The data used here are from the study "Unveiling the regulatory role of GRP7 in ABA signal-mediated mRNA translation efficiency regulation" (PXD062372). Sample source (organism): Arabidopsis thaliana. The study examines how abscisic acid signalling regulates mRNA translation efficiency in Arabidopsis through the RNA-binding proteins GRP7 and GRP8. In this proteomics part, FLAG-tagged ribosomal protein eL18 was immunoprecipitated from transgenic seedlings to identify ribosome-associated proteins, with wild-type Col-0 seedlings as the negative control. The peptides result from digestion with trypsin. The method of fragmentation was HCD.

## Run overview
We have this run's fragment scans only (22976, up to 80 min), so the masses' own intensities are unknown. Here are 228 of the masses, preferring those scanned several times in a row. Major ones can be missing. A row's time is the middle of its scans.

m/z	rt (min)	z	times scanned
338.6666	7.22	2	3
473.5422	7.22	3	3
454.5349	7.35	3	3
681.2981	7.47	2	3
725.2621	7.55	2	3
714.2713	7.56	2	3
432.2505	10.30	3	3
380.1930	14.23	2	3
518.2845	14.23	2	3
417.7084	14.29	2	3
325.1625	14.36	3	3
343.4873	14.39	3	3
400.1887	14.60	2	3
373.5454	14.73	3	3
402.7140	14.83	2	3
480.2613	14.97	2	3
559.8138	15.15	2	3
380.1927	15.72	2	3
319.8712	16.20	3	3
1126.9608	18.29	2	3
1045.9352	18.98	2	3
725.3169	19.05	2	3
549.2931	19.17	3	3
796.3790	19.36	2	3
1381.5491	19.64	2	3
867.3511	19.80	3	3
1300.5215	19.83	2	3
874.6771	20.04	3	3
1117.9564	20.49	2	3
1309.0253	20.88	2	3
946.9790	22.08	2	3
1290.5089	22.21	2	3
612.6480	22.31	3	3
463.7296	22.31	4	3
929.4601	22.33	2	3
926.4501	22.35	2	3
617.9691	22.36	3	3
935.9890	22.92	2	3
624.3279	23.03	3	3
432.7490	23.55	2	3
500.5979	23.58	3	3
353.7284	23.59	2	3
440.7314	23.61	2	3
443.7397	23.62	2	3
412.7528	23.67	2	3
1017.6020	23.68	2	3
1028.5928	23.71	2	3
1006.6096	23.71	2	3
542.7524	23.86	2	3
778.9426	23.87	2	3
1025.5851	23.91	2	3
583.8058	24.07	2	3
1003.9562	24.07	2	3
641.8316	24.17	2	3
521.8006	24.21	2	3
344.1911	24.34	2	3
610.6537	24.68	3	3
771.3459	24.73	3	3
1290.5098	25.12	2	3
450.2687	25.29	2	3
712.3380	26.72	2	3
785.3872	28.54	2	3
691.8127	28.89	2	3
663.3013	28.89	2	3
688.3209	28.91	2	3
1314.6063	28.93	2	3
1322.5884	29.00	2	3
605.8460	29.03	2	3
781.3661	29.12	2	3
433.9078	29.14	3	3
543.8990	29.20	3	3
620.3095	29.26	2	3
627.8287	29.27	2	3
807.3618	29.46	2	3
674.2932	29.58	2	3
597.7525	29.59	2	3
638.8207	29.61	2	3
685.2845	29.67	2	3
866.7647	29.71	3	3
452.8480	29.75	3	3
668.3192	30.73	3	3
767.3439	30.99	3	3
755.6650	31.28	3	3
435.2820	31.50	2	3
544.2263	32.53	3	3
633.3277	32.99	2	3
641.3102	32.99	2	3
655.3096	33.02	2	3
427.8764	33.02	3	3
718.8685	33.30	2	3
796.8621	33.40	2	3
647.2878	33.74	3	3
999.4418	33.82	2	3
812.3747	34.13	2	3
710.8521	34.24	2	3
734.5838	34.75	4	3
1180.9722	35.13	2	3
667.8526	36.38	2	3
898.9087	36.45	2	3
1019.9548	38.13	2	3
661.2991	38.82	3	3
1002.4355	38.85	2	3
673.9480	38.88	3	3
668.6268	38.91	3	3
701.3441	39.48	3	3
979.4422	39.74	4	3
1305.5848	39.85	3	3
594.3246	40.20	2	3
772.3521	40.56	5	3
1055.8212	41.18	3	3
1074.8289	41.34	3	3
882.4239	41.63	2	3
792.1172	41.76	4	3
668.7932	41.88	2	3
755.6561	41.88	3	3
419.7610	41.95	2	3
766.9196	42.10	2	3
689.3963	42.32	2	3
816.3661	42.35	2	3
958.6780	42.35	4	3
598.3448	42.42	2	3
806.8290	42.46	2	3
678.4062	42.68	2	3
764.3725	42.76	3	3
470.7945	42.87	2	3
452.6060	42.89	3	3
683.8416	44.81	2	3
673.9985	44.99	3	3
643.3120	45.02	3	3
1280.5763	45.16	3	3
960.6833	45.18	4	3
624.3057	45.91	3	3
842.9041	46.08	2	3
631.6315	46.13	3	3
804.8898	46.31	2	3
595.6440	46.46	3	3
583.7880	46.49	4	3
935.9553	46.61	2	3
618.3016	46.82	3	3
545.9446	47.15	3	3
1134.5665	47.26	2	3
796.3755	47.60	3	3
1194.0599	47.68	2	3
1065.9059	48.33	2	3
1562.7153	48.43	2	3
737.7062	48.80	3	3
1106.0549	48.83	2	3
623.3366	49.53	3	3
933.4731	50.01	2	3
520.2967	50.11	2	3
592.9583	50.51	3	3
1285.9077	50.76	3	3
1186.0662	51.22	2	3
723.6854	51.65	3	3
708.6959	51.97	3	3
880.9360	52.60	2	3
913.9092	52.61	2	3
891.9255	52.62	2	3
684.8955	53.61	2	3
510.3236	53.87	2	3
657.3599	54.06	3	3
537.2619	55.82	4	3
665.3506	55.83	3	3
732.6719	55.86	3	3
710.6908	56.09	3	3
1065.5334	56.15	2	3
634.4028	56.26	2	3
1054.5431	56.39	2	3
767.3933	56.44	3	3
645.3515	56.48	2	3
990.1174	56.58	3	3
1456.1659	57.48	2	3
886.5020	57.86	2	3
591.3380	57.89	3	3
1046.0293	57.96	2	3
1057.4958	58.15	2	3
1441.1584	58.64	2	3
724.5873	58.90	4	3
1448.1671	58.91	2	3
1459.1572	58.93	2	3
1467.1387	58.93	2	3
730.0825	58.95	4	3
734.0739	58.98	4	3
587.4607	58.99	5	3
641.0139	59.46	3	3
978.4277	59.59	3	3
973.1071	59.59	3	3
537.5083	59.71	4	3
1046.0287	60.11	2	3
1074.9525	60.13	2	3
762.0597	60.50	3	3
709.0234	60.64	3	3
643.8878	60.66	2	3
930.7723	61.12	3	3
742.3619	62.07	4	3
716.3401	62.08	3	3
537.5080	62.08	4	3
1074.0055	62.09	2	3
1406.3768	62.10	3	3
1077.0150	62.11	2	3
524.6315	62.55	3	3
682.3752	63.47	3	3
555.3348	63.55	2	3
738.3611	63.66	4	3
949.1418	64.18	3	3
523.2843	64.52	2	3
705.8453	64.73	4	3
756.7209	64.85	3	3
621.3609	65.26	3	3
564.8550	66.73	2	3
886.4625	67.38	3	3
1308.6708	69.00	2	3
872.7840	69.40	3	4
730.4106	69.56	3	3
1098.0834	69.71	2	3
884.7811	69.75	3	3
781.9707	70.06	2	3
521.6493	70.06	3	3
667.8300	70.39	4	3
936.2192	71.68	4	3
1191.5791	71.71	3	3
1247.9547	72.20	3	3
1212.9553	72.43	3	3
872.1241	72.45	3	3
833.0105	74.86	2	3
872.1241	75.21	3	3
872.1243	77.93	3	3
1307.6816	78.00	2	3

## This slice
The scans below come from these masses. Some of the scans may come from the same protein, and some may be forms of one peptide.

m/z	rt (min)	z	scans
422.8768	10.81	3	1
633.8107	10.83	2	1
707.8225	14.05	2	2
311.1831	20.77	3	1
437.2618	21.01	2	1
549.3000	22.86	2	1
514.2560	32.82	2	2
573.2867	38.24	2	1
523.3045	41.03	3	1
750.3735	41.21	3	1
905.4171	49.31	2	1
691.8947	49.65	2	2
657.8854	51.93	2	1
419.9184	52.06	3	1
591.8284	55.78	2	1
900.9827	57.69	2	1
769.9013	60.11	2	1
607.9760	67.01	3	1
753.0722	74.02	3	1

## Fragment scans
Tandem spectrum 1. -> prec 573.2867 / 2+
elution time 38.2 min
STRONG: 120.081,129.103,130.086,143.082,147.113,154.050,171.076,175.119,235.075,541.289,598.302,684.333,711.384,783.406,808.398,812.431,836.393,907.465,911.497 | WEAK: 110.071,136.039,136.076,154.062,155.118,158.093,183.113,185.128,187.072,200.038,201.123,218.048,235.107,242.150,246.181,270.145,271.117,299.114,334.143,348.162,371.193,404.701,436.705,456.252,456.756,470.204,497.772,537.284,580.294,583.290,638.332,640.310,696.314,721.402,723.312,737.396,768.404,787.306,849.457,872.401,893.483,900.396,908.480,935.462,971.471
Peptide call: not identified

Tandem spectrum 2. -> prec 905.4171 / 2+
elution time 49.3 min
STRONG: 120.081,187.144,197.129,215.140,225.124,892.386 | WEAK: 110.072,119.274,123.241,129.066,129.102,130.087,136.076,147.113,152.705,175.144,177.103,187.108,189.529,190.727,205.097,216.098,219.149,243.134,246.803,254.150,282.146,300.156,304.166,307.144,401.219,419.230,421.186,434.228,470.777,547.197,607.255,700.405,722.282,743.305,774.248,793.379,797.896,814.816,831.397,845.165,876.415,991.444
Peptide call: EIGFVSADVGLDADNC(+57.02)K (0.99)
Ions assigned:
ion	m/z
imm(F)	120.081
y1-18	129.102
y1-17	130.087
y1	147.113
int(GF-28)	177.103
int(VS)	187.108
int(GF)	205.097
a2	215.140
b2-18	225.124
b2	243.134
b3-18	282.146
b3	300.156
int(GFV)	304.166
y2	307.144
y3	421.186
y5	607.255
y6	722.282
y8	892.386
y9	991.444

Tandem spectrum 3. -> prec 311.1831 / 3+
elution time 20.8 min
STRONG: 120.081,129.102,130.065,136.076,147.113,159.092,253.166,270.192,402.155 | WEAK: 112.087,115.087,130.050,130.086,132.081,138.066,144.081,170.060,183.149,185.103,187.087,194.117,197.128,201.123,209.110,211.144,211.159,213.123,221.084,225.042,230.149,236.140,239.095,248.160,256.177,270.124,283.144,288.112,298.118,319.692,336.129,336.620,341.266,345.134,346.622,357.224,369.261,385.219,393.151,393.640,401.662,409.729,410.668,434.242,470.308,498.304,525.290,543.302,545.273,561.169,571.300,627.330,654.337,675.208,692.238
Peptide call: LRVEWTK (0.99)
Ions assigned:
ion	m/z
imm(R-17)	112.087
y1-18	129.102
y1-17	130.086
y1	147.113
imm(W)	159.092
y3-17(2+)	209.110
y2-18	230.149
y2	248.160
b2-17	253.166
int(RV)	256.177
b2	270.192
a3	341.266
b3	369.261
int(RVE)	385.219
y6(2+)	409.729
y3	434.242
a4	470.308
b4	498.304
y4-18	545.273
int(RVEW)	571.300

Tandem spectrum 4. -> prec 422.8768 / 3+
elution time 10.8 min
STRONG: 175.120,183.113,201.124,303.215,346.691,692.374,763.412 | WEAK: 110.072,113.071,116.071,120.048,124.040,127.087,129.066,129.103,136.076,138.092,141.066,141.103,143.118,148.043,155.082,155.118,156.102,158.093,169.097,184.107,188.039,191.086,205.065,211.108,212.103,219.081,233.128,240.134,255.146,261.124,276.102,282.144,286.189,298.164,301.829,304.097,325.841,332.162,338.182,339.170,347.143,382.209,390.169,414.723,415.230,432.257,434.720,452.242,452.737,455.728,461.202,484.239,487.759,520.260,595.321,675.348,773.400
Peptide call: EVAGM(+15.99)APYEKR (0.99)
Ions assigned:
ion	m/z
int(AG)	129.066
imm(Y)	136.076
int(AP-28)	141.103
y1-17	158.093
int(AP)	169.097
y1	175.120
int(M(+15.99)A-28)	191.086
a2	201.124
int(GM(+15.99))	205.065
b2-18	211.108
int(M(+15.99)A)	219.081
int(PY-28)	233.128
int(PY)	261.124
int(AGM(+15.99))	276.102
b3-18	282.144
y2-17	286.189
y4(2+)	298.164
y2	303.215
int(APY)	332.162
b4-18	339.170
y5(2+)	346.691
y6(2+)	382.209
int(PYE)	390.169
y3-17	415.230
y3	432.257
y8-64(2+)	452.242
y7(2+)	455.728
int(APYE)	461.202
y8(2+)	484.239
y4	595.321
y5-17	675.348
y5	692.374
y6	763.412

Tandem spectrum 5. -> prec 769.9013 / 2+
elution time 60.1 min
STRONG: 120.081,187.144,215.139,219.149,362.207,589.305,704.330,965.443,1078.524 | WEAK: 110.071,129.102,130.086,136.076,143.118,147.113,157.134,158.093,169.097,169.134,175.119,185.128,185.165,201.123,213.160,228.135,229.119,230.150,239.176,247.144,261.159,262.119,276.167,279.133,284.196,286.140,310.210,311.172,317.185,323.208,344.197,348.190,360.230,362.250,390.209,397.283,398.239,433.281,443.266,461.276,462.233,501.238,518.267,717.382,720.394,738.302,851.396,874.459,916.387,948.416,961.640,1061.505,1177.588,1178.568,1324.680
Peptide call: TLFVINFDAQNTR (0.99)
Ions assigned:
ion	m/z
imm(F)	120.081
y1-17	158.093
y1	175.119
int(VI-28)	185.165
a2	187.144
int(VI)	213.160
b2	215.139
int(FV-28)	219.149
int(IN)	228.135
int(FV)	247.144
int(LF)	261.159
int(NF)	262.119
y2	276.167
b3-18	344.197
int(LFV)	360.230
b3	362.207
y3	390.209
a4	433.281
b4-18	443.266
b4	461.276
y4-17	501.238
y4	518.267
y5	589.305
y6	704.330
y7	851.396
y8-17	948.416
y8	965.443
y9-17	1061.505
y9	1078.524
y10	1177.588

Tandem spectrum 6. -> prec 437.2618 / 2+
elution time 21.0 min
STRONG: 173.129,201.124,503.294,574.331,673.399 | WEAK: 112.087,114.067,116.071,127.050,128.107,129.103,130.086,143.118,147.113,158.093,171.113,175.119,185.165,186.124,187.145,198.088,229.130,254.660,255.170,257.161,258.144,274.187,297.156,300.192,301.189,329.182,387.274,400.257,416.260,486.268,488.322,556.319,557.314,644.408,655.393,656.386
Peptide call: SIVASGLAR (0.99)
Ions assigned:
ion	m/z
imm(R-17)	112.087
int(VA-28)	143.118
y1-17	158.093
int(VA)	171.113
a2	173.129
y1	175.119
b2	201.124
y2-17	229.130
int(VAS)	258.144
b3	300.192
int(ASGL)	329.182
y4	416.260
y5-17	486.268
y5	503.294
y6-18	556.319
y6	574.331
y7-18	655.393
y7	673.399

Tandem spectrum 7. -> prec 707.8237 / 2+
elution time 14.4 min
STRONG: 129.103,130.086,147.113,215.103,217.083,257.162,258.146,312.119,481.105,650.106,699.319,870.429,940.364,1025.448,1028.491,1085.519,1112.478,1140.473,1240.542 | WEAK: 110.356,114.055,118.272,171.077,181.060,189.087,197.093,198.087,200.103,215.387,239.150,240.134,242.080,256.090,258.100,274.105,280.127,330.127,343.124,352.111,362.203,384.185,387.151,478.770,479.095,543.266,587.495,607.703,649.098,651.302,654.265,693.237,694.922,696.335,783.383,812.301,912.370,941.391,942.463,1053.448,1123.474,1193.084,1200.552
Peptide call: KEESNGEGSLSQK + a sodium ion in place of a proton (+21.982 Da) (site open) (0.40)
Ions assigned:
ion	m/z
y1-18	129.103
y1-17	130.086
y1	147.113
b2-18	240.134
y2-18	257.162
b2	258.146
int(EGS)	274.105
y3	362.203
precursor-17(2+)	699.319
a9	912.370
b9	940.364
a10	1025.448
b10	1053.448
a11	1112.478
b11	1140.473

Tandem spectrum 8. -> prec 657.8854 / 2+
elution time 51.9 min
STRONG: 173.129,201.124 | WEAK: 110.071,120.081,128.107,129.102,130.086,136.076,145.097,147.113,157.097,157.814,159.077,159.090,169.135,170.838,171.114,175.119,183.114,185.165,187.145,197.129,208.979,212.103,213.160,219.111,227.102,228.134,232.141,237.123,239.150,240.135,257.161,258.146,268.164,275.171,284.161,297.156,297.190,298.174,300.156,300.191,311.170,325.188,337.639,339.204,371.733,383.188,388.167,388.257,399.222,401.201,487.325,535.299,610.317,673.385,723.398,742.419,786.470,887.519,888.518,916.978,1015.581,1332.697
Peptide call: SIVGATLE(+57.02)VIQK (0.90)
Ions assigned:
ion	m/z
y1-18	129.102
y1-17	130.086
y1	147.113
int(VG)	157.097
a2	173.129
b2-18	183.114
int(IV-28)	185.165
b2	201.124
int(IV)	213.160
int(VGA)	228.134
y2-18	257.161
y2-17	258.146
y2	275.171
int(LE(+57.02))	300.156
b3	300.191
b4-18	339.204
y3	388.257
int(LE(+57.02)V)	399.222
int(TLE(+57.02))	401.201
y4	487.325
y5	673.385
y6	786.470
y7	887.519
y9	1015.581

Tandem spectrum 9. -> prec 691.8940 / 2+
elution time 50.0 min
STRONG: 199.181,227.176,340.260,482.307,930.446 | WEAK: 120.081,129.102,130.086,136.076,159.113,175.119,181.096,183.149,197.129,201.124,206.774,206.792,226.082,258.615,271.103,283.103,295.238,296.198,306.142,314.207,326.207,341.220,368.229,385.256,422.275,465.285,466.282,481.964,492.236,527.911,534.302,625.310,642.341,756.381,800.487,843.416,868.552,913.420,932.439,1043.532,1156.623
Peptide call: LILISSNC(+57.02)PPLR (0.99)
Ions assigned:
ion	m/z
y1	175.119
a2	199.181
int(IS)	201.124
b2	227.176
int(LIS-18)	296.198
int(LIS)	314.207
b3	340.260
y3-17	368.229
y3	385.256
y4-17	465.285
y4	482.307
y5-17	625.310
y5	642.341
y6	756.381
y7	843.416
y8-17	913.420
y8	930.446
y9	1043.532
y10	1156.623

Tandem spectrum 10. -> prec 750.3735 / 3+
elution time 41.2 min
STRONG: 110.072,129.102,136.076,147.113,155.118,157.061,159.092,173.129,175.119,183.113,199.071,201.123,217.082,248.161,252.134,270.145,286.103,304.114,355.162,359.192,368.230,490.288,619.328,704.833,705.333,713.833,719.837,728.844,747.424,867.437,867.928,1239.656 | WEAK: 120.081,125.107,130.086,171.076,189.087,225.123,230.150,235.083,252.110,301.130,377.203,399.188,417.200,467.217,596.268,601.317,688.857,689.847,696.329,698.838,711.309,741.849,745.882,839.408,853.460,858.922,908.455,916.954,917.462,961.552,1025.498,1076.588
Peptide call: LSSEVGWNHYDTIKELETK (0.99)
Ions assigned:
ion	m/z
imm(H)	110.072
y1-18	129.102
y1-17	130.086
imm(Y)	136.076
y1	147.113
imm(W)	159.092
a2	173.129
b2-18	183.113
int(SE-28)	189.087
int(SE-18)	199.071
b2	201.123
int(SE)	217.082
y2-18	230.150
y2	248.161
int(NH)	252.110
b3-18	270.145
int(SSE-18)	286.103
int(WN)	301.130
int(SSE)	304.114
y3-18	359.192
y3	377.203
b4-18	399.188
b4	417.200
y4	490.288
y5-18	601.317
y5	619.328
y11(2+)	688.857
y12(2+)	745.882
y6	747.424
y14-17(2+)	858.922
y14(2+)	867.437
y15-17(2+)	908.455
y15(2+)	916.954
y15(2+)+i	917.462
y8	961.552
y9	1076.588
y10	1239.656

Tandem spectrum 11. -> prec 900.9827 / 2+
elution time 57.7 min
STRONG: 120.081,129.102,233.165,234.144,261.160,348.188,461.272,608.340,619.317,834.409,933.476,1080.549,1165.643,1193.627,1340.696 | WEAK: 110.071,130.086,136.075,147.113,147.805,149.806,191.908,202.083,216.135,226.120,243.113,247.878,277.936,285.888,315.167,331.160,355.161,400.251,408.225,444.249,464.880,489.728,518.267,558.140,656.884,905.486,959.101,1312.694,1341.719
Peptide call: FIRSDSQVFLFLNSK (0.99)
Ions assigned:
ion	m/z
imm(F)	120.081
y1-18	129.102
y1-17	130.086
y1	147.113
int(NS)	202.083
y2-18	216.135
a2	233.165
y2	234.144
b2	261.160
int(SQV)	315.167
y3-17	331.160
y3	348.188
int(FLF)	408.225
y4-17	444.249
y4	461.272
y5	608.340
b5	619.317
b7	834.409
a8	905.486
b8	933.476
b9	1080.549
a10	1165.643
b10	1193.627
b11	1340.696

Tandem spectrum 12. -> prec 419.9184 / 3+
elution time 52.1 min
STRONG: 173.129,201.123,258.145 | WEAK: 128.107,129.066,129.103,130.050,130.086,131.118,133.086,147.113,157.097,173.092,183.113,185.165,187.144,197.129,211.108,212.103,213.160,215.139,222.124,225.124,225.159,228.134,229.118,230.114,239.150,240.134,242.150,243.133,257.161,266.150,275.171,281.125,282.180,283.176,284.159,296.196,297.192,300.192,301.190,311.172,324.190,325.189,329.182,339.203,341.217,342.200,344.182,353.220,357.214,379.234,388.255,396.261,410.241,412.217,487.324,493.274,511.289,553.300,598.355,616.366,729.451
Relative to scan 8, this peptide measures about 57.02 Da lighter. Recurring here: scan 8's b2, b3, y1, y2, y3 and y4. Shifted by that mass: scan 8's y5 to 616.366, y6 to 729.451.
Peptide call: SIVGATLEVIQK (0.99)
Ions assigned:
ion	m/z
int(GA)	129.066
y1-18	129.103
y1-17	130.086
y1	147.113
int(VG)	157.097
int(AT)	173.092
a2	173.129
b2-18	183.113
int(IV-28)	185.165
int(TL-28)	187.144
int(TL-18)	197.129
b2	201.123
int(EV-18)	211.108
int(GAT-18)	212.103
int(IV)	213.160
int(TL)	215.139
int(LE-18)	225.124
int(VGA)	228.134
int(EV)	229.118
int(GAT)	230.114
int(IQ)	242.150
int(LE)	243.133
y2-18	257.161
y2-17	258.145
y2	275.171
b3-18	282.180
b3	300.192
int(LEV-18)	324.190
int(VGAT)	329.182
b4-18	339.203
int(VIQ)	341.217
int(LEV)	342.200
int(TLE)	344.182
b4	357.214
y3	388.255
b5-18	410.241
y4	487.324
b6-18	511.289
y5-18	598.355
y5	616.366
y6	729.451

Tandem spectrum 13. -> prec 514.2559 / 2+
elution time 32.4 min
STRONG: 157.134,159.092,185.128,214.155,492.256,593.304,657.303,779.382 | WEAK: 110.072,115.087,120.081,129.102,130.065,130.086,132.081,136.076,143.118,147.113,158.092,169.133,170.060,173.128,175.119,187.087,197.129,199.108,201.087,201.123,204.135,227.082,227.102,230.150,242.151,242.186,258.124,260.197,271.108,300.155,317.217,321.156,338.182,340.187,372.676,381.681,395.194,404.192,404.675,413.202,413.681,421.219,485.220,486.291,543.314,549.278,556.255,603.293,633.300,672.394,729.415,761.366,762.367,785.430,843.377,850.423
Peptide call: LAWTAM(+15.99)YR (0.99)
Ions assigned:
ion	m/z
imm(Y)	136.076
a2	157.134
y1-17	158.092
imm(W)	159.092
y1	175.119
b2	185.128
y2-17	321.156
y2	338.182
y6-17(2+)	413.681
y3-64	421.219
y3	485.220
y4-64	492.256
y4	556.255
y5-64	593.304
y5	657.303
y6-64	779.382
y6	843.377
y7-64	850.423

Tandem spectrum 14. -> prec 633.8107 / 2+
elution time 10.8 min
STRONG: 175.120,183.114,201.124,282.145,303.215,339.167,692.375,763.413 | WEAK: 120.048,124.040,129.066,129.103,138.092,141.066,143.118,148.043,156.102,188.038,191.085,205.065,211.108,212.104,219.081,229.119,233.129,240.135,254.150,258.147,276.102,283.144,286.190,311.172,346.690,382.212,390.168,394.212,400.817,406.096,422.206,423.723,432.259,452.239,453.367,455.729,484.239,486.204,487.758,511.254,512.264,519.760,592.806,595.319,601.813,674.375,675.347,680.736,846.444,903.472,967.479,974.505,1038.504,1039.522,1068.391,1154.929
Same neutral mass as scan 4, in a different charge state and at about the same time. Shared peaks include that scan's y3, y4, y5, y5(2+), y6, y6(2+), y7(2+) and y8(2+).
Peptide call: EVAGM(+15.99)APYEKR (0.99)
Ions assigned:
ion	m/z
int(AG)	129.066
y1	175.120
int(M(+15.99)A-28)	191.085
a2	201.124
int(GM(+15.99))	205.065
b2-18	211.108
int(M(+15.99)A)	219.081
b2	229.119
int(EK-18)	240.135
int(EK)	258.147
int(AGM(+15.99))	276.102
b3-18	282.145
y2-17	286.190
y2	303.215
b4-18	339.167
y5(2+)	346.690
y6(2+)	382.212
int(PYE)	390.168
y3	432.259
y8-64(2+)	452.239
y7(2+)	455.729
y8(2+)	484.239
b5-18	486.204
y9-64(2+)	487.758
b6-64	511.254
y9(2+)	519.760
y4	595.319
precursor-64(2+)	601.813
y5-18	674.375
y5-17	675.347
y5	692.375
y6	763.413
y8-64	903.472
y8	967.479
y9-64	974.505
y9	1038.504

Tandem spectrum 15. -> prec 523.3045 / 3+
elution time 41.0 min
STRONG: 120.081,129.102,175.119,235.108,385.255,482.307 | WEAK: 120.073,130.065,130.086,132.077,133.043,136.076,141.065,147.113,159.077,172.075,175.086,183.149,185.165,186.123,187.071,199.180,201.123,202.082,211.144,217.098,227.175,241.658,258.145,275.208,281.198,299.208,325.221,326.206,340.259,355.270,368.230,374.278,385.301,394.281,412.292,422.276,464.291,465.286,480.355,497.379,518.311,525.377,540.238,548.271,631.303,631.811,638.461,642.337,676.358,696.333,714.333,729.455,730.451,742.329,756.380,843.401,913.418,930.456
Compared with scan 9, the neutral mass is about 185.12 Da heavier. Shared peaks include that scan's y1, y3, y4, y5 and y6. Shifted by that mass: that scan's b2 to 412.292 (b4 here), b3 to 525.377 (b5 here).
Peptide call: GKLILISSNC(+57.02)PPLR (0.99)
Ions assigned:
ion	m/z
imm(C(cam))	133.043
y1	175.119
int(PL-28)	183.149
b2	186.123
int(LI-28)	199.180
int(IS)	201.123
int(SN)	202.082
int(PL)	211.144
int(LI)	227.175
y4(2+)	241.658
b3-18	281.198
b3	299.208
int(LIL)	340.259
int(KLI)	355.270
y3-17	368.230
y3	385.255
b4-18	394.281
b4	412.292
y4-17	465.286
y4	482.307
a5	497.379
b5	525.377
b6	638.461
y5	642.337
y6	756.380
y8-17	913.418

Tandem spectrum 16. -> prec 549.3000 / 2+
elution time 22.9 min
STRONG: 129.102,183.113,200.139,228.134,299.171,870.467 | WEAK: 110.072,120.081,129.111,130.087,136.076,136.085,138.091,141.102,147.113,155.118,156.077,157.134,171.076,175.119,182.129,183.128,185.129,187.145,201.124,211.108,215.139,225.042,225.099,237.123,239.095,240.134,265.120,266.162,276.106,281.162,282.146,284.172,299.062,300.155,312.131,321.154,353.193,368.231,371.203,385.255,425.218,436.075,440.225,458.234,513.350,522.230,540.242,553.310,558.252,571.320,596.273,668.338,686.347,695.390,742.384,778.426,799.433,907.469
Peptide call: NLAIDISSHK (0.99)
Ions assigned:
ion	m/z
imm(H)	110.072
y1-18	129.102
y1-17	130.087
y1	147.113
int(LA-28)	157.134
int(IS-18)	183.113
int(LA)	185.129
a2	200.139
int(IS)	201.124
b2-17	211.108
int(SH)	225.099
b2	228.134
y2-18	266.162
b3-18	281.162
b3-17	282.146
y2	284.172
b3	299.171
int(AID)	300.155
int(SSH)	312.131
y3-18	353.193
y3	371.203
y4-18	440.225
y4	458.234
y5-18	553.310
y5	571.320
y6-18	668.338
y6	686.347
y7	799.433
y8	870.467

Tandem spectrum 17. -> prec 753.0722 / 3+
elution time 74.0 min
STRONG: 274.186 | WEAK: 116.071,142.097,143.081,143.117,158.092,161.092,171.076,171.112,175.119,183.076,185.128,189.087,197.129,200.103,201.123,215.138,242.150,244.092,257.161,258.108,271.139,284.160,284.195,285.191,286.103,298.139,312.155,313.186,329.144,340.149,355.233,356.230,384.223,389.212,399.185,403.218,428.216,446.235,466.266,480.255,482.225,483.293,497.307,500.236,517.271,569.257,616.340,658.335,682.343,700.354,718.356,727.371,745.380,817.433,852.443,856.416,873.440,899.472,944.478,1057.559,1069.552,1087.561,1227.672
Peptide call: STLTDSLVAAAGIIAQEVAGDVR (0.99)
Ions assigned:
ion	m/z
int(AA)	143.081
int(VA-28)	143.117
y1-17	158.092
a2	161.092
b2-18	171.076
int(VA)	171.112
y1	175.119
int(IA)	185.128
b2	189.087
int(TL-18)	197.129
int(AQ)	200.103
int(SL)	201.123
int(TL)	215.138
int(VAA)	242.150
int(AGD)	244.092
y2-17	257.161
int(QE)	258.108
int(AAAG)	271.139
y2	274.186
b3-18	284.160
int(LVA)	284.195
int(IAQ)	313.186
int(AQE)	329.144
int(LVAA)	355.233
y3	389.212
b4	403.218
y8-18(2+)	428.216
y4	446.235
b5-18	500.236
y5	517.271
y6	616.340
b7-18	700.354
b7	718.356
y7-18	727.371
y7	745.380
b8	817.433
y8-17	856.416
y8	873.440
y9	944.478
y10	1057.559
b12-18	1069.552
b12	1087.561
y12	1227.672

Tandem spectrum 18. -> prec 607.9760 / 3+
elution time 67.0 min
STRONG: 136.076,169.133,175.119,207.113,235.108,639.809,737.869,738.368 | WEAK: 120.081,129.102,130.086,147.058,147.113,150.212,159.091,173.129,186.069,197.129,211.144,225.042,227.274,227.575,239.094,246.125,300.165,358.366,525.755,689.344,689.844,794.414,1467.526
Peptide call: AYLPVVESFGFSSQLR, carrying a sodium ion in place of a proton (+21.982 Da) at an undetermined site (0.40)
Ions assigned:
ion	m/z
imm(F)	120.081
imm(Y)	136.076
int(PV-28)	169.133
y1	175.119
int(PV)	197.129
a2	207.113
int(LP)	211.144
b2	235.108
y11(2+)	639.809
y12(2+)	689.344
y13(2+)	737.869
y13(2+)+i	738.368
b7	794.414

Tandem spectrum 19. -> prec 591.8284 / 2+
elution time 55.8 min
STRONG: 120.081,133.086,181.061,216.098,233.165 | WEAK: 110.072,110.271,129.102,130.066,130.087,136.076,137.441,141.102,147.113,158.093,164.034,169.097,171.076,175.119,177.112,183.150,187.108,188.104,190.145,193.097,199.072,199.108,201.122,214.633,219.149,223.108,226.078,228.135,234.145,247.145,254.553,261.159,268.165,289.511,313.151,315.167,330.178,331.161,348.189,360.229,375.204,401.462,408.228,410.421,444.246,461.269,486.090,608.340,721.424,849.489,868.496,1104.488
Relative to scan 11, the neutral mass is about 618.31 Da lighter. Shared peaks include scan 11's y1, y2, y3, y4 and y5. Shifted by that mass: that scan's b7 to 216.098 (b2 here), b8 to 315.167 (b3 here).
Peptide call: SQVFLFLNSK (0.99)
Ions assigned:
ion	m/z
imm(F)	120.081
y1-18	129.102
y1-17	130.087
y1	147.113
a2	188.104
b2-17	199.072
b2	216.098
int(VF-28)	219.149
int(QV)	228.135
int(FL-28)	233.165
y2	234.145
int(VF)	247.145
int(FL)	261.159
b3	315.167
y3-18	330.178
y3-17	331.161
y3	348.189
int(VFL)	360.229
int(QVF)	375.204
int(FLF)	408.228
y4-17	444.246
y4	461.269
y5	608.340
y6	721.424
y7	868.496

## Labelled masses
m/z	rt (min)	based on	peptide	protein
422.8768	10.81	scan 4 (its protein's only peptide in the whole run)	EVAGM(+15.99)APYEKR	RPL36A (rests on one peptide)
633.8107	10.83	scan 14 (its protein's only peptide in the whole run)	EVAGM(+15.99)APYEKR	RPL36A (rests on one peptide)
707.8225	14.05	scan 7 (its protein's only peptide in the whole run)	KEESNGEGSLSQK, carrying a sodium ion in place of a proton (+21.982 Da) at an undetermined site (only a guess)	KLCR2, if the peptide is right (rests on one peptide)
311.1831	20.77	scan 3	LRVEWTK	RS41 (or a close relative)
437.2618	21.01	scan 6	SIVASGLAR	METK4
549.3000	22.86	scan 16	NLAIDISSHK	AMY3
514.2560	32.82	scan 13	LAWTAM(+15.99)YR	RPL24B
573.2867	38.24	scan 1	unknown	-
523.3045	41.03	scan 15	GKLILISSNC(+57.02)PPLR	RPL30C (or a close relative)
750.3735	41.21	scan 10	LSSEVGWNHYDTIKELETK	RPL13AC (or a close relative)
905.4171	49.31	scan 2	EIGFVSADVGLDADNC(+57.02)K	METK4
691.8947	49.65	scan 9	LILISSNC(+57.02)PPLR	RPL30C (or a close relative)
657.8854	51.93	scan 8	SIVGATLE(+57.02)VIQK	RPL24B (or a close relative)
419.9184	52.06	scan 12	SIVGATLEVIQK	RPL24B (or a close relative)
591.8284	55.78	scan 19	SQVFLFLNSK	RPL24B (or a close relative)
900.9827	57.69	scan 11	FIRSDSQVFLFLNSK	RPL24B (or a close relative)
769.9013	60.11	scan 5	TLFVINFDAQNTR	RS41
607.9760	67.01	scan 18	AYLPVVESFGFSSQLR + a sodium ion in place of a proton (+21.982 Da) (site open) (only a guess)	LOS1, if the peptide is right
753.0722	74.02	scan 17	STLTDSLVAAAGIIAQEVAGDVR	LOS1

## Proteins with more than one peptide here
- Scans 2 and 6: 2 peptides of S-adenosylmethionine synthase 4 (METK4, Q9LUT2). These scans cover residues 75-91 and 292-300 of its 393 residues.
- Scans 3 and 5: 2 peptides of Serine/arginine-rich splicing factor RS41 (RS41, P92966). These scans cover residues 67-73 and 97-109 of its 356 residues. 1 of the peptides could also come from a close relative.
- Scans 8, 11, 12, 13 and 19: 4 peptides of Large ribosomal subunit protein eL24y (RPL24B, P38666). These scans cover residues 23-37, 51-58 and 84-95 of its 163 residues. 3 of the peptides could also come from a close relative.
- Scans 9 and 15: 2 peptides of Large ribosomal subunit protein eL30x (RPL30C, Q9LSA3). These scans cover residues 43-56 of its 112 residues. Each could also come from a close relative.